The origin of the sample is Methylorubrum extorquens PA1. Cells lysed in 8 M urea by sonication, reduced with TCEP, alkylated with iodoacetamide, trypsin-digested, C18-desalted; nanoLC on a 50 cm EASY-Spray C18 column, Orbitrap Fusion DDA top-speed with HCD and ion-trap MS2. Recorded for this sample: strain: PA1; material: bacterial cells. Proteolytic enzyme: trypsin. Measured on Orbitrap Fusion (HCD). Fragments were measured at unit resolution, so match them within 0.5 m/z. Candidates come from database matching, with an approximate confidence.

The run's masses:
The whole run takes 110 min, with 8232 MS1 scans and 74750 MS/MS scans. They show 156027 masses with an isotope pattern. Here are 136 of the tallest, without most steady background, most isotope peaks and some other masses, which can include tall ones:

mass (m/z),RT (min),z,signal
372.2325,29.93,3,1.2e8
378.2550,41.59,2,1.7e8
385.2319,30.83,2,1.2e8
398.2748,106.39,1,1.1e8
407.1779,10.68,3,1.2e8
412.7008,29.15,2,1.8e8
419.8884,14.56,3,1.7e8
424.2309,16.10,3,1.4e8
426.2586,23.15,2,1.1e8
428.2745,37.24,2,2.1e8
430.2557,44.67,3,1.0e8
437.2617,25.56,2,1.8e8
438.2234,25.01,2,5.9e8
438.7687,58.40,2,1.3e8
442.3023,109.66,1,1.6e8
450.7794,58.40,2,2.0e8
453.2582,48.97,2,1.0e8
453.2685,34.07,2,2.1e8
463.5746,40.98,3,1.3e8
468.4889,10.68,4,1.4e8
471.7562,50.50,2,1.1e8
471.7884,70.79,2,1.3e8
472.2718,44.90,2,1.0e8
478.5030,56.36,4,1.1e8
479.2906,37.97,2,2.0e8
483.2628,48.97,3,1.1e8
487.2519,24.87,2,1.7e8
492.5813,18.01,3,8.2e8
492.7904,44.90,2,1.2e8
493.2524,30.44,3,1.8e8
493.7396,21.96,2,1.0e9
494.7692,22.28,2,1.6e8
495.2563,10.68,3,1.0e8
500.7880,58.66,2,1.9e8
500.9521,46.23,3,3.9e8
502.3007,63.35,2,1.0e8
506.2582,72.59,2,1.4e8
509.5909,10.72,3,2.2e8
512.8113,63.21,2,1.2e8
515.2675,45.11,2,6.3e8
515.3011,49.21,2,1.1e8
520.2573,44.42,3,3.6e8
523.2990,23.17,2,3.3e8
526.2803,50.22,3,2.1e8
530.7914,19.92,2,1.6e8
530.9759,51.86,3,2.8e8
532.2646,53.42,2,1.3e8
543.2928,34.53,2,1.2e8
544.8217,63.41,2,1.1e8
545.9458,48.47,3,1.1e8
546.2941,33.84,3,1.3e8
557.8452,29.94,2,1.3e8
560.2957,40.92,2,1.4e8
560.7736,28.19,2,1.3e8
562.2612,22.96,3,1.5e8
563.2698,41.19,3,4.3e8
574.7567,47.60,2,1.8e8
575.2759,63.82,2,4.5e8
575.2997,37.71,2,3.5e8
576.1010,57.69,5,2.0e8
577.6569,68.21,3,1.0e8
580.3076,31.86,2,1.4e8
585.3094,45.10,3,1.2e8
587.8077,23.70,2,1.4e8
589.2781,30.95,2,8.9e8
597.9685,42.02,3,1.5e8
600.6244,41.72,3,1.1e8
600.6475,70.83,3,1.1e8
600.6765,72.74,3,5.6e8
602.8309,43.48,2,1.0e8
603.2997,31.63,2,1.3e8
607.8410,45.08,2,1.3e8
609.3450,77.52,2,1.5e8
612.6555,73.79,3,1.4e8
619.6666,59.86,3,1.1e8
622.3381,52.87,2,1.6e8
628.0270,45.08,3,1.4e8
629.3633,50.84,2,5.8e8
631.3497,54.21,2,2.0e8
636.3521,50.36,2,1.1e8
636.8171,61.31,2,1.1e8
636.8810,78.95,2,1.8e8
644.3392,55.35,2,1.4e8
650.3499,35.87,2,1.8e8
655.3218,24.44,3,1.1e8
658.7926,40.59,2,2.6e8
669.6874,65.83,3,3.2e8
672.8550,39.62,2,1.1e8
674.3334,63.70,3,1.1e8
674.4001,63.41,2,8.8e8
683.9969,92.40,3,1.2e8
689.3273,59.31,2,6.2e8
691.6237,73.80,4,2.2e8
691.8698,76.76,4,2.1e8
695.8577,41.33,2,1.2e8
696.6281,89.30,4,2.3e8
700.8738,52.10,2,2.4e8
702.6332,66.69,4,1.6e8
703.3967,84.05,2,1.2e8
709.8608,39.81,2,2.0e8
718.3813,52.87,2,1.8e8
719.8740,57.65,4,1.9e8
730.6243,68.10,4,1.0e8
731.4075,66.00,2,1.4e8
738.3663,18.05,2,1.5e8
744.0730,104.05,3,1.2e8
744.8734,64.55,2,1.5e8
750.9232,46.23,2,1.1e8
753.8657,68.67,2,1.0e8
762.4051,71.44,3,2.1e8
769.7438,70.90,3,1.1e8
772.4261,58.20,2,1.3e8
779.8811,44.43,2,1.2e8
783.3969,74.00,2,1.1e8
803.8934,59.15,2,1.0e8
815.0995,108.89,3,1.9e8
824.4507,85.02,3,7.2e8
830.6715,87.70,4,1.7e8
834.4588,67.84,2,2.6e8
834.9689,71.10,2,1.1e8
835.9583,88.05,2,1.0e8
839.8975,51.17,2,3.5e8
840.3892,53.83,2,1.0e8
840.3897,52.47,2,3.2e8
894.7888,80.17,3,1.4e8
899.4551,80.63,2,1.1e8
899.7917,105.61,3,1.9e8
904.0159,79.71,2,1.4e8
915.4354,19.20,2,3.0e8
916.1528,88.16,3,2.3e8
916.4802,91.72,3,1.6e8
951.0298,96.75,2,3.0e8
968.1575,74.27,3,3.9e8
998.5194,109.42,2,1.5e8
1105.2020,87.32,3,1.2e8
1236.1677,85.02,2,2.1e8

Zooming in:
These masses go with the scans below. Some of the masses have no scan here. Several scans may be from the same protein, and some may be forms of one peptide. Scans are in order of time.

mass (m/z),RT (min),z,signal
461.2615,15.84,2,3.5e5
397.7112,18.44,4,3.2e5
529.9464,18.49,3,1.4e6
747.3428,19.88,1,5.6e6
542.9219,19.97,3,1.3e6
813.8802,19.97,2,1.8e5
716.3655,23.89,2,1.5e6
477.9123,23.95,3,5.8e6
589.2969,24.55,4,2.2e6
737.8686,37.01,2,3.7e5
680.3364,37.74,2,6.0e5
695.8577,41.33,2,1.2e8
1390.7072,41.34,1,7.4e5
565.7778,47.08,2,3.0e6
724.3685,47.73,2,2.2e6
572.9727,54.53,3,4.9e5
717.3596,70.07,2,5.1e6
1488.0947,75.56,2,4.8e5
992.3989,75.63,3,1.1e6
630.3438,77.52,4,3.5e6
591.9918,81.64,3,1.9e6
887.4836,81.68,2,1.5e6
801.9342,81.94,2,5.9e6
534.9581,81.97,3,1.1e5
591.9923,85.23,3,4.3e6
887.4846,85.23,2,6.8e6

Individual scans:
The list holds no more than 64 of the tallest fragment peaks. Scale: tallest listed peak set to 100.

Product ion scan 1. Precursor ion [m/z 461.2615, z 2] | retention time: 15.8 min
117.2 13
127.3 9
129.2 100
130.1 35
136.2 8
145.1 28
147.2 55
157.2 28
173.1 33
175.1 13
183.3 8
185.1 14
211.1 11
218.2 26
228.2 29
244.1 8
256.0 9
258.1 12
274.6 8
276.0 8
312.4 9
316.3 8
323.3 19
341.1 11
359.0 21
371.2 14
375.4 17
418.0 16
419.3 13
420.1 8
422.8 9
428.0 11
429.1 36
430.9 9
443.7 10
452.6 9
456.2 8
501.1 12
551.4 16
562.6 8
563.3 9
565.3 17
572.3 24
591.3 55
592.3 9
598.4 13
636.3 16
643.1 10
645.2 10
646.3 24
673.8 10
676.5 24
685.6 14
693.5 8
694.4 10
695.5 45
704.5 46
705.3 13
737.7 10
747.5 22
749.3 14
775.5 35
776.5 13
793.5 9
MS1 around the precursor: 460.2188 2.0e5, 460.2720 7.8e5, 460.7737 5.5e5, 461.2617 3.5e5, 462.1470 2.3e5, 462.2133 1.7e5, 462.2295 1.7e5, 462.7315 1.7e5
Explained peaks: 147.2 -> y1 +K, 218.2 -> y2 +A, 551.4 -> y5 +GYL, 371.2 -> b3 +RVD, 591.3 -> b5 +GY, 704.5 -> b6 +L, 775.5 -> b7 +A, 129.2 -> a1, 228.2 -> a2, 747.5 -> y7-18 or a7, 452.6 -> precursor-18^2+, 136.2 -> imm Y, 592.3 -> b5 isotope, 705.3 -> b6 isotope, 776.5 -> b7 isotope
Assignment: RVDGYLAK
ID confidence: 0.99
Protein: TonB-dependent siderophore receptor (KEC54_02770, A0AAX3WJU7, Methylorubrum extorquens)

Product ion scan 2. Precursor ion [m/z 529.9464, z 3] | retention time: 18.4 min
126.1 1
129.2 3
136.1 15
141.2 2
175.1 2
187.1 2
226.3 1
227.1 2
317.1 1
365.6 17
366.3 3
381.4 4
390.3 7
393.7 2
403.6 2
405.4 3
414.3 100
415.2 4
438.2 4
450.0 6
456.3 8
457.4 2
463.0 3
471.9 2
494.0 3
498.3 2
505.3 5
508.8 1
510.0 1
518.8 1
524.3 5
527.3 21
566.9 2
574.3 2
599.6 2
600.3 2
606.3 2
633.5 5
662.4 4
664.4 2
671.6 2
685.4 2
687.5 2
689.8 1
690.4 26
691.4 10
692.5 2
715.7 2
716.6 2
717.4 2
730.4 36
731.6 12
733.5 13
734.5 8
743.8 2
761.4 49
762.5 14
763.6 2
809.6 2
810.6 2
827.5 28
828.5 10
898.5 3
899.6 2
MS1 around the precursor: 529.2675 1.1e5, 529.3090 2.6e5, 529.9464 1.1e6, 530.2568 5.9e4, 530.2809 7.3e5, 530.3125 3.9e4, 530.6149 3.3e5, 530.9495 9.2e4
Explained peaks: 390.3 -> y3 +SQR, 505.3 -> y4 +D, 633.5 -> y5 +K, 730.4 -> y6 +P, 365.6 -> y6^2+, 827.5 -> y7 +P, 414.3 -> y7^2+, 898.5 -> y8 +A, 450.0 -> y8^2+, 456.3 -> b4, 527.3 -> b5 +A, 690.4 -> b6 +Y, 761.4 -> b7 +A, 381.4 -> b7^2+, 405.4 -> y7-18^2+, 438.2 -> b4-18, 129.2 -> a1, 662.4 -> a6, 136.1 -> imm Y, 457.4 -> b4 isotope, 691.4 -> b6 isotope, 731.6 -> y6 isotope, 762.5 -> b7 isotope, 828.5 -> y7 isotope, 899.6 -> y8 isotope
Assignment: RAIDAYAPPKDSQR
ID confidence: 0.99
Protein: 3',5'-cyclic-nucleotide phosphodiesterase (KEC54_10155, A0A1P8QVM0, Methylorubrum extorquens)

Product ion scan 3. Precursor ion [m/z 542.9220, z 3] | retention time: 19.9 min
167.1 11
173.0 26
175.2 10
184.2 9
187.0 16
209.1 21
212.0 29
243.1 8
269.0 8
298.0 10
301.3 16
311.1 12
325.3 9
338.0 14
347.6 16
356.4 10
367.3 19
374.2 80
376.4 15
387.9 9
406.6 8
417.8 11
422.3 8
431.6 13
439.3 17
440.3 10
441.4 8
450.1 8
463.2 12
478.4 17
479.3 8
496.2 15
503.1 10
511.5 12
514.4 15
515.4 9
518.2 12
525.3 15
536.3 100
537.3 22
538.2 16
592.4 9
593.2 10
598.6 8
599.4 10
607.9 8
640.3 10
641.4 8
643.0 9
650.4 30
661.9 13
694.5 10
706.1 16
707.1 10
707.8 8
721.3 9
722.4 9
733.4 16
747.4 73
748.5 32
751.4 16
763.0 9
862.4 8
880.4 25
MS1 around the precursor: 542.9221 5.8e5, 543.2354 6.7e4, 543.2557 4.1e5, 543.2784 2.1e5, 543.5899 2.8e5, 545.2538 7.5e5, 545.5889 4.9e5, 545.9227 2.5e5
Explained peaks: 175.2 -> y1 +R, 536.3 -> y4 +PTY, 269.0 -> y4^2+, 650.4 -> y5 +N, 747.4 -> y6 +P, 374.2 -> y6^2+, 209.1 -> b2 +AH, 496.2 -> b5 +ETG, 593.2 -> b6 +P, 751.4 -> b8 +TG, 376.4 -> b8^2+, 880.4 -> b9 +E, 422.3 -> y3-17, 733.4 -> b8-18, 862.4 -> b9-18, 537.3 -> y4 isotope, 748.5 -> y6 isotope
Assignment: AHETGPTGEPNPTYR
ID confidence: 0.99
Protein: Molybdopterin-synthase adenylyltransferase (BK022_23355, A0A1S1NVW4, Methylorubrum extorquens)

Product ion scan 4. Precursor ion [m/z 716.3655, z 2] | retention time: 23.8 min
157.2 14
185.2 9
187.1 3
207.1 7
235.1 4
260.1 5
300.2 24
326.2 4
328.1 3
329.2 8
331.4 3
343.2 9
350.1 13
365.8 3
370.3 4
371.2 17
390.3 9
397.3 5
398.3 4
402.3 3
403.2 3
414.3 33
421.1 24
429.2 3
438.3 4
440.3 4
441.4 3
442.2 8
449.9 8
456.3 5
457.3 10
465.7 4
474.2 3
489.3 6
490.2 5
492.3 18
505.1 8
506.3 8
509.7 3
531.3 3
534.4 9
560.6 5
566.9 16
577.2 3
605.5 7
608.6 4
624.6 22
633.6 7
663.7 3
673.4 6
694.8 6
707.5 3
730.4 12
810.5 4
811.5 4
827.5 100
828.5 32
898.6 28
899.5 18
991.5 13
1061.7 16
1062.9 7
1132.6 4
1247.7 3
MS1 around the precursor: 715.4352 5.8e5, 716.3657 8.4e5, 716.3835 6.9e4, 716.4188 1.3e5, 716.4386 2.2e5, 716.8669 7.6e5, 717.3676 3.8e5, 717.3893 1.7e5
Compared with scan 2, the neutral mass is about 156.10 Da lighter. Recurring here: that scan's y4, y5, y6, y6^2+, y7, y7^2+, y8 and y8^2+. Moved by the same mass: that scan's b4 to 300.2 (b3 here), b5 to 371.2 (b4 here), b6 to 534.4 (b5 here), b7 to 605.5 (b6 here).
Explained peaks: 390.3 -> y3 +SQR, 505.1 -> y4 +D, 633.6 -> y5 +K, 730.4 -> y6 +P, 365.8 -> y6^2+, 827.5 -> y7 +P, 414.3 -> y7^2+, 898.6 -> y8 +A, 449.9 -> y8^2+, 1061.7 -> y9 +Y, 531.3 -> y9^2+, 1132.6 -> y10 +A, 566.9 -> y10^2+, 1247.7 -> y11 +D, 624.6 -> y11^2+, 185.2 -> b2 +AI, 300.2 -> b3 +D, 371.2 -> b4 +A, 534.4 -> b5 +Y, 605.5 -> b6 +A, 810.5 -> y7-17, 343.2 -> a4, 157.2 -> a2 or y1-18, 707.5 -> precursor-18^2+, 828.5 -> y7 isotope, 899.5 -> y8 isotope, 1062.9 -> y9 isotope
Assignment: AIDAYAPPKDSQR
ID confidence: 0.99
Protein: 3',5'-cyclic-nucleotide phosphodiesterase (KEC54_10155, A0A1P8QVM0, Methylorubrum extorquens)

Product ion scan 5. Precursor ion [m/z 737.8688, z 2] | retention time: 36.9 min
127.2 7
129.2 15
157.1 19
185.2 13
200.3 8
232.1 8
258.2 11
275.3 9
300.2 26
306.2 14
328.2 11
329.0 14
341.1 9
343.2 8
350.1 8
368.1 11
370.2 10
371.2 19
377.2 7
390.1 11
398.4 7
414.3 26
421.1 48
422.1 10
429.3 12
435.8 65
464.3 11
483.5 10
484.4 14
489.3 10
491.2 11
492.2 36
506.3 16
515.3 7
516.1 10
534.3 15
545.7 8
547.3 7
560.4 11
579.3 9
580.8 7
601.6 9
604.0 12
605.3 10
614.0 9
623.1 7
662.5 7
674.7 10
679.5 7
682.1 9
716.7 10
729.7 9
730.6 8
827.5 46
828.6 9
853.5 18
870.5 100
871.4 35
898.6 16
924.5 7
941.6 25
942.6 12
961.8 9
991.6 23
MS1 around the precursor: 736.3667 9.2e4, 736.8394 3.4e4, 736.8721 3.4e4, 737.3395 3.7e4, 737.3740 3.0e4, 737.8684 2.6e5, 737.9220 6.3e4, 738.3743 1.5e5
Compared with scan 4, this peptide measures about 43.01 Da heavier. The peaks in common include that scan's b2, b3, b4, b5, b6 and y3. Shifted by that mass, divided by the ion's charge: scan 4's y7 to 870.5, y7^2+ to 435.8, y8 to 941.6.
Explained peaks: 390.1 -> y3 +SQR, 870.5 -> y7, 435.8 -> y7^2+, 941.6 -> y8 +A, 185.2 -> b2 +AI, 300.2 -> b3 +D, 371.2 -> b4 +A, 534.3 -> b5 +Y, 605.3 -> b6 +A, 853.5 -> y7-17, 924.5 -> y8-17, 343.2 -> a4, 506.3 -> a5, 157.1 -> a2 or y1-18, 871.4 -> y7 isotope, 942.6 -> y8 isotope
Assignment: AIDAYAPPK(carb)DSQR
ID confidence: 0.90
Protein: 3',5'-cyclic-nucleotide phosphodiesterase (KEC54_10155, A0A1P8QVM0, Methylorubrum extorquens)

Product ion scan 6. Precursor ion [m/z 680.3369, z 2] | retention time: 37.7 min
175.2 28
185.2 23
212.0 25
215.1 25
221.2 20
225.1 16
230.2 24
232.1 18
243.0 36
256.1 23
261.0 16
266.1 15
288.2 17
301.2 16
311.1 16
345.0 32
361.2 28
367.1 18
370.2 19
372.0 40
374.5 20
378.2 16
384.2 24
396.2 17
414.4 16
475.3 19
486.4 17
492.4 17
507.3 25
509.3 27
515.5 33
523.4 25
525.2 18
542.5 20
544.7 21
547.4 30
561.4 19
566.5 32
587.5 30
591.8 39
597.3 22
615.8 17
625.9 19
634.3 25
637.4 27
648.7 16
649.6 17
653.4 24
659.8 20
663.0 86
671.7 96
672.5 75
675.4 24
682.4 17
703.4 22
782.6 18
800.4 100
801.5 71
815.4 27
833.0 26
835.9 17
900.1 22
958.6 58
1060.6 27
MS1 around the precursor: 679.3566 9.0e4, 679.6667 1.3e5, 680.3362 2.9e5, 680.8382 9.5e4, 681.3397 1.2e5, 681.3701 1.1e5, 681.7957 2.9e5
Explained peaks: 175.2 -> y1 +R, 232.1 -> y2 +G, 361.2 -> y3 +E, 547.4 -> y4 +W, 703.4 -> y6 +GV, 800.4 -> y7 +P, 958.6 -> y9 +GT, 230.2 -> b2 +QT, 301.2 -> b3 +A, 384.2 -> b4-18, 671.7 -> precursor-18^2+
Assignment: QTATGTPGVWEGR
ID confidence: 0.99
Protein: Blue-light-activated histidine kinase (TK0001_3906, A0A2N9AT74, Methylorubrum extorquens)

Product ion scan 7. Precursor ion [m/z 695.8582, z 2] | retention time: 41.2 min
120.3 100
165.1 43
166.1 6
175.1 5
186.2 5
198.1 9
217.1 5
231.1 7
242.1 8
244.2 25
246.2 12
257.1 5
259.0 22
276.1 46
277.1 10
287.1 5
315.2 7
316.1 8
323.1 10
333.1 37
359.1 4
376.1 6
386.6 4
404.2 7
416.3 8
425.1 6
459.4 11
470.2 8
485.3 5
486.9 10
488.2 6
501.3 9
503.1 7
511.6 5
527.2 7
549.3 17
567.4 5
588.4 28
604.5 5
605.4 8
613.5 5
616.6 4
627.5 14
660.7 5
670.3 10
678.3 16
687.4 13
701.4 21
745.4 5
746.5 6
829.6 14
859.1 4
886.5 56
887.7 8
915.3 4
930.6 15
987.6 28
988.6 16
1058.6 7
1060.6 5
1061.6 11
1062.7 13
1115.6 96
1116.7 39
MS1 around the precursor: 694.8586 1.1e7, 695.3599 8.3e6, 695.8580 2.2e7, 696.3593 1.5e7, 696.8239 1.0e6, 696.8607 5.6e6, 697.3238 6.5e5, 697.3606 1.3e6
Explained peaks: 175.1 -> y1 +R, 246.2 -> y2 +A, 459.4 -> y4 +NV, 588.4 -> y5 +E, 701.4 -> y6 +L, 829.6 -> y7 +Q, 886.5 -> y8 +G, 987.6 -> y9 +T, 1058.6 -> y10 +A, 1115.6 -> y11 +G, 276.1 -> b2 +FQ, 333.1 -> b3 +G, 404.2 -> b4 +A, 485.3 -> y9-18^2+, 549.3 -> y11-18^2+, 315.2 -> b3-18, 316.1 -> b3-17, 488.2 -> b5-17, 887.7 -> y8 isotope, 988.6 -> y9 isotope, 1116.7 -> y11 isotope
Assignment: FQGATGQLENVAR
ID confidence: 0.99
Protein: Large ribosomal subunit protein uL29 (rpmC, A0A1S1P9L8, Methylorubrum extorquens)

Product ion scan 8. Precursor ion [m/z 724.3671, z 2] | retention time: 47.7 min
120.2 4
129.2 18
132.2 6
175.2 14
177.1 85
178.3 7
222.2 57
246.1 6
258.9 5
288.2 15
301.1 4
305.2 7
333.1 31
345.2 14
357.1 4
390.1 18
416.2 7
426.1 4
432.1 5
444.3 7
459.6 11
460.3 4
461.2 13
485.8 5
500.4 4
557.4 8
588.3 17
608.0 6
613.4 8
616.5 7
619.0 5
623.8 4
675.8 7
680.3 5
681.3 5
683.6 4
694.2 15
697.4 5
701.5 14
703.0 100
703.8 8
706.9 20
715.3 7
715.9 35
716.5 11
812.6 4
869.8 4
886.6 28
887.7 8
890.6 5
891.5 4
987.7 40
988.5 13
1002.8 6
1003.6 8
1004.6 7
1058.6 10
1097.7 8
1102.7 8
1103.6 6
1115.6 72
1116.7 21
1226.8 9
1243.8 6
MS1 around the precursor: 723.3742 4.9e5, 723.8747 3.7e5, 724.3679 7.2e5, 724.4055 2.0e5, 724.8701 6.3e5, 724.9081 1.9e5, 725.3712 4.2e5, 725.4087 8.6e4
Compared with scan 7, this peptide measures about 57.02 Da heavier. Shared peaks include that scan's y1, y2, y5, y6, y8, y9, y10 and y11. Shifted by that mass: that scan's b2 to 333.1, b3 to 390.1, b4 to 461.2.
Explained peaks: 175.2 -> y1 +R, 246.1 -> y2 +A, 345.2 -> y3 +V, 588.3 -> y5 +EN, 701.5 -> y6 +L, 886.6 -> y8 +GQ, 987.7 -> y9 +T, 1058.6 -> y10 +A, 1115.6 -> y11 +G, 1243.8 -> y12 +Q, 333.1 -> b2 +(cam)-FQ, 390.1 -> b3 +G, 461.2 -> b4 +A, 683.6 -> y6-18, 812.6 -> y7-17, 1097.7 -> y11-18, 1226.8 -> y12-17, 444.3 -> b4-17, 177.1 -> a1, 305.2 -> a2, 120.2 -> imm F, 887.7 -> y8 isotope, 988.5 -> y9 isotope, 1116.7 -> y11 isotope
Assignment: (cam)-FQGATGQLENVAR
ID confidence: 0.90
Protein: Large ribosomal subunit protein uL29 (rpmC, A0A1S1P9L8, Methylorubrum extorquens)

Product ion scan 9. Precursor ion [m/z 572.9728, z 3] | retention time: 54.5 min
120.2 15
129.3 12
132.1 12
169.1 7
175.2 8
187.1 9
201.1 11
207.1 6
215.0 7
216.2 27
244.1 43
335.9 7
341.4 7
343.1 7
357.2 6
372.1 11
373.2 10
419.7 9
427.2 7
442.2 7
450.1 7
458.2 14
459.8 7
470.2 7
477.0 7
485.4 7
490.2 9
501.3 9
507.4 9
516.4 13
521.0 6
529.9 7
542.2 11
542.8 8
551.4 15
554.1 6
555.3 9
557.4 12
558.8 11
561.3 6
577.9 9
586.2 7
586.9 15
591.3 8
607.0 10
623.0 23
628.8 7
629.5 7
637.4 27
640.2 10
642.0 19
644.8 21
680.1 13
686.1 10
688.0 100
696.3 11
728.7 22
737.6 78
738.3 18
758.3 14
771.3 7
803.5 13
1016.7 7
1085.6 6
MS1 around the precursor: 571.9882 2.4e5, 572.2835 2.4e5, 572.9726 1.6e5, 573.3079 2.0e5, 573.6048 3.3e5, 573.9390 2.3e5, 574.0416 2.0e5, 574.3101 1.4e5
Explained peaks: 175.2 -> y1 +R, 557.4 -> y5, 637.4 -> y12^2+, 688.0 -> y13^2+ +T, 737.6 -> y14^2+ +V, 554.1 -> y15^3+ +W, 244.1 -> b2 +GW, 343.1 -> b3 +V, 501.3 -> b5 +TG, 680.1 -> b13^2+, 216.2 -> a2, 458.2 -> y4 or y8^2+
Assignment: GWVTGVSDRDSVVLAR
ID confidence: 0.99
Protein: Blue-light-activated histidine kinase (TK0001_3906, A0A2N9AT74, Methylorubrum extorquens)

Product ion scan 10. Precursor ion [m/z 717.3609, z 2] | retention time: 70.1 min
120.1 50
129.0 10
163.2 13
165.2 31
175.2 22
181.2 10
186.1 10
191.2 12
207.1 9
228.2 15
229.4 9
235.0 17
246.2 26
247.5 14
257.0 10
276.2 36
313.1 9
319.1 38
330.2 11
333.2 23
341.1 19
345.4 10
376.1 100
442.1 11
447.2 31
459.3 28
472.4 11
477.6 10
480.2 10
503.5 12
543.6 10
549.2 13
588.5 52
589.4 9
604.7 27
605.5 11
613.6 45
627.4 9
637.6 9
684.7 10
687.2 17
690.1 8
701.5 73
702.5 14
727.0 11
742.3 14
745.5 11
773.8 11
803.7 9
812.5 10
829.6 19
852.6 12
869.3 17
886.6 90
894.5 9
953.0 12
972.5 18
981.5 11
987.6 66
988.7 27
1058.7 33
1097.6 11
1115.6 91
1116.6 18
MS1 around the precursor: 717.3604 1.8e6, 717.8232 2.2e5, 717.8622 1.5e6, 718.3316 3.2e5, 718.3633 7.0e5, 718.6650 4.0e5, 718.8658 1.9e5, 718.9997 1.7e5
Against scan 8, the neutral mass is about 14.01 Da lighter. The peaks in common include that scan's y2, y3, y5, y6, y8, y9, y10 and y11. Moved by the same mass: that scan's b2 to 319.1, b3 to 376.1, b4 to 447.2.
Explained peaks: 175.2 -> y1 +R, 246.2 -> y2 +A, 345.4 -> y3 +V, 459.3 -> y4 +N, 588.5 -> y5 +E, 701.5 -> y6 +L, 829.6 -> y7 +Q, 886.6 -> y8 +G, 987.6 -> y9 +T, 1058.7 -> y10 +A, 1115.6 -> y11 +G, 191.2 -> b1 +(carb)-F, 319.1 -> b2 +Q, 376.1 -> b3 +G, 447.2 -> b4 +A, 228.2 -> y2-18, 812.5 -> y7-17, 1097.6 -> y11-18, 163.2 -> a1, 120.1 -> imm F, 589.4 -> y5 isotope, 702.5 -> y6 isotope, 988.7 -> y9 isotope, 1116.6 -> y11 isotope
Assignment: (carb)-FQGATGQLENVAR
ID confidence: 0.90
Protein: Large ribosomal subunit protein uL29 (rpmC, A0A1S1P9L8, Methylorubrum extorquens)

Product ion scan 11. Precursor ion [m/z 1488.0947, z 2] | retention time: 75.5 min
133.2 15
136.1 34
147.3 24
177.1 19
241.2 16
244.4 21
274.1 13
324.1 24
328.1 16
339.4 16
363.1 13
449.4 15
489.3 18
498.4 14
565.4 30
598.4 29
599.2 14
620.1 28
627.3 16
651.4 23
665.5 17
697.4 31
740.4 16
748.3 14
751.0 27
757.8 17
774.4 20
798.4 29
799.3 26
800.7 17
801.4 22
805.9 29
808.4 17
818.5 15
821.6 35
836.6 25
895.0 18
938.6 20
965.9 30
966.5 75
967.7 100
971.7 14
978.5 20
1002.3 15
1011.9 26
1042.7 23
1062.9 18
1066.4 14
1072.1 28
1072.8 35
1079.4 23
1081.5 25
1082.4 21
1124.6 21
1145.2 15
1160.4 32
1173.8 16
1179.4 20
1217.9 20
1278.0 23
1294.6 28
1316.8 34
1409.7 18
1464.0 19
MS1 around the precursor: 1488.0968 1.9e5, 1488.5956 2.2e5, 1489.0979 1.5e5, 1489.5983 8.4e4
Explained peaks: 147.3 -> y1 +K, 697.4 -> y5, 798.4 -> y6 +T, 966.5 -> y8 +PA, 1081.5 -> y9 +D, 818.5 -> y14^2+, 324.1 -> b2 +YC(cam), 1082.4 -> y9 isotope
Assignment: YC(cam)TGDYLSYC(cam)GNLDPDDPATDQC(cam)FK
ID confidence: 0.90
Protein: 3',5'-cyclic-nucleotide phosphodiesterase (KEC54_10155, A0A1P8QVM0, Methylorubrum extorquens)

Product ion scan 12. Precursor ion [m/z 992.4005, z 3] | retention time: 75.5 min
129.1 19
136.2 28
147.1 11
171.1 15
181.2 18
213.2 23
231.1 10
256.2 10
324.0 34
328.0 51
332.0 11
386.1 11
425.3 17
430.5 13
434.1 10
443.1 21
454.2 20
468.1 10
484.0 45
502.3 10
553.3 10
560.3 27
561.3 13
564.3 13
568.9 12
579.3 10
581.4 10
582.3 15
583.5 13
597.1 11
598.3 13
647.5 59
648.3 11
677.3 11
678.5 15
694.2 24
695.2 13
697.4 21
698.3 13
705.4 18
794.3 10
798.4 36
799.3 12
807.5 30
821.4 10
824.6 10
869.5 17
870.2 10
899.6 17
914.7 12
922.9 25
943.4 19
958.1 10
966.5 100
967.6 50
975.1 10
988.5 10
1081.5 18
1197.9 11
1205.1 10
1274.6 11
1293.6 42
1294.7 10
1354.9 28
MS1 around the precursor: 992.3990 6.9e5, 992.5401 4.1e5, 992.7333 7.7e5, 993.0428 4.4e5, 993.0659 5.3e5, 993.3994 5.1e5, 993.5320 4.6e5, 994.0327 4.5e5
Same neutral mass as scan 11, at another charge and at about the same time. Shared peaks include that scan's b2, y1, y5, y6, y8 and y9.
Explained peaks: 147.1 -> y1 +K, 582.3 -> y4 +QC(cam)F, 697.4 -> y5 +D, 798.4 -> y6 +T, 869.5 -> y7 +A, 966.5 -> y8 +P, 484.0 -> y8^2+, 1081.5 -> y9 +D, 1293.6 -> y11 +PD, 647.5 -> y11^2+, 324.0 -> b2 +YC(cam), 425.3 -> b3 +T, 1197.9 -> b21^2+, 564.3 -> y4-18, 454.2 -> y3 or a4, 136.2 -> imm Y, 799.3 -> y6 isotope, 967.6 -> y8 isotope, 1294.7 -> y11 isotope
Assignment: YC(cam)TGDYLSYC(cam)GNLDPDDPATDQC(cam)FK
ID confidence: 0.99
Protein: 3',5'-cyclic-nucleotide phosphodiesterase (KEC54_10155, A0A1P8QVM0, Methylorubrum extorquens)

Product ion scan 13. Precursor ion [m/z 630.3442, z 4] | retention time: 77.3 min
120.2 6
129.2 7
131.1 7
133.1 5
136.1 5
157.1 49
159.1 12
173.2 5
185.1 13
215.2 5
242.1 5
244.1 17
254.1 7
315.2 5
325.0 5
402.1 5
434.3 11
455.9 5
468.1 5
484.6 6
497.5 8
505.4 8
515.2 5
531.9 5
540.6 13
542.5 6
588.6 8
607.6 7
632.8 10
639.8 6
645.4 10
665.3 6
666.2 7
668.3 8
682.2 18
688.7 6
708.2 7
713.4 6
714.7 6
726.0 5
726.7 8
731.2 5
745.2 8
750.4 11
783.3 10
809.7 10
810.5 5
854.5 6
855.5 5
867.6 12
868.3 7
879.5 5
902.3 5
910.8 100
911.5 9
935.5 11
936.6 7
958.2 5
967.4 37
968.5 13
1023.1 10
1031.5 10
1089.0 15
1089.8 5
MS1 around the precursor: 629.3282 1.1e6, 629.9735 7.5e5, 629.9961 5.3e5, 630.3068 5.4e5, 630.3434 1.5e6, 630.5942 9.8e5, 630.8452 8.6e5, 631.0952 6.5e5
Explained peaks: 688.7 -> y11^2+, 745.2 -> y12^2+ +L, 809.7 -> y13^2+ +E, 910.8 -> y15^2+ +SD, 967.4 -> y16^2+ +L, 645.4 -> y16^3+, 1031.5 -> y17^2+ +Q, 1089.0 -> y18^2+ +D, 185.1 -> b2 +AL, 254.1 -> b3-18, 244.1 -> a3, 157.1 -> a2 or y1-18, 120.2 -> imm F
Assignment: ALSADQLSDELISLKKEQFNLR
ID confidence: 0.99
Protein: Large ribosomal subunit protein uL29 (rpmC, A0A1S1P9L8, Methylorubrum extorquens)

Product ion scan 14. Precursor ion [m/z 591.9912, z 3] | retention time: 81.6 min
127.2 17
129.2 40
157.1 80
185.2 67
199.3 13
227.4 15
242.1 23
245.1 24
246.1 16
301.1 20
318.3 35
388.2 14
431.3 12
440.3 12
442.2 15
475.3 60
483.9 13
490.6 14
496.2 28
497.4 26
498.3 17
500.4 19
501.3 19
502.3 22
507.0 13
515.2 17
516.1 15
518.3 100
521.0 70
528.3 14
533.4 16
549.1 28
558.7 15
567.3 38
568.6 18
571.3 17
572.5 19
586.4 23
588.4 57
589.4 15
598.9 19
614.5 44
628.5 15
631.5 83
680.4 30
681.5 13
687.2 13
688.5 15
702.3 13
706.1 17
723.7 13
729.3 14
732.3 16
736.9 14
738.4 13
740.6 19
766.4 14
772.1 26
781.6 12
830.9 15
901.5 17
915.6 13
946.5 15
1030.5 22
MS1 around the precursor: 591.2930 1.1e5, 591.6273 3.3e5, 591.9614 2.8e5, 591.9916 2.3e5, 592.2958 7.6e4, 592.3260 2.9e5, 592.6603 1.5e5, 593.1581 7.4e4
Explained peaks: 318.3 -> y2 +K(carb)K, 431.3 -> y3 +L, 518.3 -> y4 +S, 631.5 -> y5 +I, 185.2 -> b2 +AL, 586.4 -> b6, 901.5 -> b9 +LSD, 1030.5 -> b10 +E, 572.5 -> b11^2+ +L, 129.2 -> y1-18, 500.4 -> y4-18, 614.5 -> y5-17, 440.3 -> b5-18, 157.1 -> a2
Assignment: ALSADQLSDELISLK(carb)K
ID confidence: 0.85
Protein: Large ribosomal subunit protein uL29 (rpmC, A0A1S1P9L8, Methylorubrum extorquens)

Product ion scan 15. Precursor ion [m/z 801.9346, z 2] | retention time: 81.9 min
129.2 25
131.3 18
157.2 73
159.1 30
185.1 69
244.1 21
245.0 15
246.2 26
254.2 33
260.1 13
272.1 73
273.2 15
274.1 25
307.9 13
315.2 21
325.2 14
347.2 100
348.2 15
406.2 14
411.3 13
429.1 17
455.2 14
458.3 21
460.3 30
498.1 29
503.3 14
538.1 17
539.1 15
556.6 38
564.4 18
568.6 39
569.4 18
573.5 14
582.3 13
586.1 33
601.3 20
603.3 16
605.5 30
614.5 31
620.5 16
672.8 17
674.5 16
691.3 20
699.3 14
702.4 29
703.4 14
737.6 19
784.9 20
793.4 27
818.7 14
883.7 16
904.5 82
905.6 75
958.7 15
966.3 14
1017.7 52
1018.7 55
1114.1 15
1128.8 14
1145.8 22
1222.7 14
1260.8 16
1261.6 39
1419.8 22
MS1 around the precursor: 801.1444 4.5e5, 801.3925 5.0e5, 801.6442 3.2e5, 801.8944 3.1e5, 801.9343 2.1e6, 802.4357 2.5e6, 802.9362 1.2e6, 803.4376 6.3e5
Compared with scan 14, this peptide measures about 171.10 Da lighter. The peaks in common include scan 14's b2 and b6. Moved by the same mass: scan 14's y3 to 260.1 (y2 here), y4 to 347.2 (y3 here), y5 to 460.3 (y4 here).
Explained peaks: 260.1 -> y2 +LK, 347.2 -> y3 +S, 460.3 -> y4 +I, 702.4 -> y6 +EL, 904.5 -> y8 +SD, 1017.7 -> y9 +L, 185.1 -> b2 +AL, 272.1 -> b3 +S, 458.3 -> b5 +AD, 586.1 -> b6 +Q, 699.3 -> b7 +L, 129.2 -> y1-18, 254.2 -> b3-18, 325.2 -> b4-18, 157.2 -> a2, 244.1 -> a3, 315.2 -> a4, 573.5 -> y5 or y10^2+, 703.4 -> y6 isotope
Assignment: ALSADQLSDELISLK
ID confidence: 0.99
Protein: Large ribosomal subunit protein uL29 (rpmC, A0A1S1P9L8, Methylorubrum extorquens)

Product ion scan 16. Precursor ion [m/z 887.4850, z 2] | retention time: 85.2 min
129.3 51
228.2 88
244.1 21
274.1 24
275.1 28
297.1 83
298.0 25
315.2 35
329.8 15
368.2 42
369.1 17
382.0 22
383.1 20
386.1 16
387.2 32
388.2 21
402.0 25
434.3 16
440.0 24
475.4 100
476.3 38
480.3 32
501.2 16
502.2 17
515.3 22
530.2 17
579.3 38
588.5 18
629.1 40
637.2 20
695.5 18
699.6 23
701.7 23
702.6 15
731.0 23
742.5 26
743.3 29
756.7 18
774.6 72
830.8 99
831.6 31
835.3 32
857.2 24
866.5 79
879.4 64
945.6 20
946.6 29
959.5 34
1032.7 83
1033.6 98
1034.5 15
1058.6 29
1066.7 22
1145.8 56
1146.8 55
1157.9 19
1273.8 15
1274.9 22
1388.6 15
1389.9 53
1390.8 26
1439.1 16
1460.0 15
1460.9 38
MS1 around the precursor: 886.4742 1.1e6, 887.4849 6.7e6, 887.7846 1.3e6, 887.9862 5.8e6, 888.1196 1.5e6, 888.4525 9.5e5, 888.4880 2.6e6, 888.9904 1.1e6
Explained peaks: 275.1 -> y2 +KK, 475.4 -> y4 +SL, 588.5 -> y5 +I, 701.7 -> y6 +L, 945.6 -> y8 +DE, 1032.7 -> y9 +S, 1145.8 -> y10 +L, 1273.8 -> y11 +Q, 228.2 -> b2 +(carb)-AL, 315.2 -> b3 +S, 386.1 -> b4 +A, 501.2 -> b5 +D, 742.5 -> b7 +QL, 129.3 -> y1-18, 368.2 -> b4-18, 830.8 -> y15^2+ or y7, 879.4 -> precursor-17^2+, 476.3 -> y4 isotope
Assignment: (carb)-ALSADQLSDELISLKK
ID confidence: 0.90
Protein: Large ribosomal subunit protein uL29 (rpmC, A0A1S1P9L8, Methylorubrum extorquens)

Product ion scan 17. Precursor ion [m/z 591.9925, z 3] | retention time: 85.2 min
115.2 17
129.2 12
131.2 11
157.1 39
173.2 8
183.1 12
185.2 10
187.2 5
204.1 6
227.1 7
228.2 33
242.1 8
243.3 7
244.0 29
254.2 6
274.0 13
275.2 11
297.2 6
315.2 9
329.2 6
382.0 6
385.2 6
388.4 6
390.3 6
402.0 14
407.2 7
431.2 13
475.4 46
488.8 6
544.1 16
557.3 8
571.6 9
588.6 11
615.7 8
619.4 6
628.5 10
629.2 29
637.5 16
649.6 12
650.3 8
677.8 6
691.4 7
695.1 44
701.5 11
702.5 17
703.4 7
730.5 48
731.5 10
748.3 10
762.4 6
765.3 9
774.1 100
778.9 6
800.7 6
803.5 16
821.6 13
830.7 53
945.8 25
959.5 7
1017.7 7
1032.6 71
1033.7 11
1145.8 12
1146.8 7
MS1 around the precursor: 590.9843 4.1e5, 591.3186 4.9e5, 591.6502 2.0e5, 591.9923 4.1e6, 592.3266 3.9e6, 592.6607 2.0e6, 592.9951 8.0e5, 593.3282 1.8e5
The same neutral mass as scan 16, at another charge and at about the same time. The peaks in common include that scan's b2, b3, y4, y5, y6, y8, y9 and y10.
Explained peaks: 388.4 -> y3 +LKK, 475.4 -> y4 +S, 588.6 -> y5 +I, 701.5 -> y6 +L, 945.8 -> y8 +DE, 1032.6 -> y9 +S, 1145.8 -> y10 +L, 637.5 -> y11^2+ +Q, 695.1 -> y12^2+ +D, 730.5 -> y13^2+ +A, 774.1 -> y14^2+ +S, 115.2 -> b1 +(carb)-A, 228.2 -> b2 +L, 315.2 -> b3 +S, 650.3 -> b12^2+, 129.2 -> y1-18, 571.6 -> y5-17, 628.5 -> y11-18^2+, 821.6 -> y15-18^2+, 297.2 -> b3-18, 629.2 -> b6 or y11-17^2+, 830.7 -> y7 or y15^2+, 1033.7 -> y9 isotope, 1146.8 -> y10 isotope
Assignment: (carb)-ALSADQLSDELISLKK
ID confidence: 0.85
Protein: Large ribosomal subunit protein uL29 (rpmC, A0A1S1P9L8, Methylorubrum extorquens)

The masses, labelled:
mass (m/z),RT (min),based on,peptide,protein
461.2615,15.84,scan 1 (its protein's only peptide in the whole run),RVDGYLAK,TonB-dependent siderophore receptor (A0AAX3WJU7) (rests on one peptide)
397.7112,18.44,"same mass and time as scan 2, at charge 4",RAIDAYAPPKDSQR,"3',5'-cyclic-nucleotide phosphodiesterase (A0A1P8QVM0)"
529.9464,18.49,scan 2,RAIDAYAPPKDSQR,"3',5'-cyclic-nucleotide phosphodiesterase (A0A1P8QVM0)"
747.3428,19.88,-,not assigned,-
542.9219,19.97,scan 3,AHETGPTGEPNPTYR,Molybdopterin-synthase adenylyltransferase (A0A1S1NVW4)
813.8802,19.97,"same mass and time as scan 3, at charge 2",AHETGPTGEPNPTYR,Molybdopterin-synthase adenylyltransferase (A0A1S1NVW4)
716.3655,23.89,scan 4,AIDAYAPPKDSQR,"3',5'-cyclic-nucleotide phosphodiesterase (A0A1P8QVM0)"
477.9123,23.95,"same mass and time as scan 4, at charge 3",AIDAYAPPKDSQR,"3',5'-cyclic-nucleotide phosphodiesterase (A0A1P8QVM0)"
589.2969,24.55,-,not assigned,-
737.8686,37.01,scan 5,AIDAYAPPK(carb)DSQR,"3',5'-cyclic-nucleotide phosphodiesterase (A0A1P8QVM0)"
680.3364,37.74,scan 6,QTATGTPGVWEGR,Blue-light-activated histidine kinase (A0A2N9AT74)
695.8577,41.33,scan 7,FQGATGQLENVAR,rpmC
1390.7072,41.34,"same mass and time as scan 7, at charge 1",FQGATGQLENVAR,rpmC
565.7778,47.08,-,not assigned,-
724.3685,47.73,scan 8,(cam)-FQGATGQLENVAR,rpmC
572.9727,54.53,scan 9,GWVTGVSDRDSVVLAR,Blue-light-activated histidine kinase (A0A2N9AT74)
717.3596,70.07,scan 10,(carb)-FQGATGQLENVAR,rpmC
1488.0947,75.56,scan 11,YC(cam)TGDYLSYC(cam)GNLDPDDPATDQC(cam)FK,"3',5'-cyclic-nucleotide phosphodiesterase (A0A1P8QVM0)"
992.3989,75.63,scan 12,YC(cam)TGDYLSYC(cam)GNLDPDDPATDQC(cam)FK,"3',5'-cyclic-nucleotide phosphodiesterase (A0A1P8QVM0)"
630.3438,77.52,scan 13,ALSADQLSDELISLKKEQFNLR,rpmC
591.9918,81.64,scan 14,ALSADQLSDELISLK(carb)K,rpmC
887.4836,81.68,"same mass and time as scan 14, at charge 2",ALSADQLSDELISLK(carb)K,rpmC
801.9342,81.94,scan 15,ALSADQLSDELISLK,rpmC
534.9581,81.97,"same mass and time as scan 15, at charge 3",ALSADQLSDELISLK,rpmC
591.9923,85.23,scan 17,(carb)-ALSADQLSDELISLKK,rpmC
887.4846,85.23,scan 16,(carb)-ALSADQLSDELISLKK,rpmC

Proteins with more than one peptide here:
- Scans 2, 4, 5, 11 and 12: 3 peptides of 3',5'-cyclic-nucleotide phosphodiesterase (KEC54_10155, A0A1P8QVM0, Methylorubrum extorquens). These scans cover residues 38-62 and 74-87 of its 92 residues.
- Scans 6 and 9: 2 peptides of Blue-light-activated histidine kinase (TK0001_3906, A0A2N9AT74, Methylorubrum extorquens). These scans cover residues 195-210 and 228-240 of its 713 residues.
- Scans 7, 8, 10, 13, 14, 15, 16 and 17: 4 peptides of Large ribosomal subunit protein uL29 (rpmC, A0A1S1P9L8, Methylorubrum extorquens). These scans cover residues 12-46 of its 71 residues.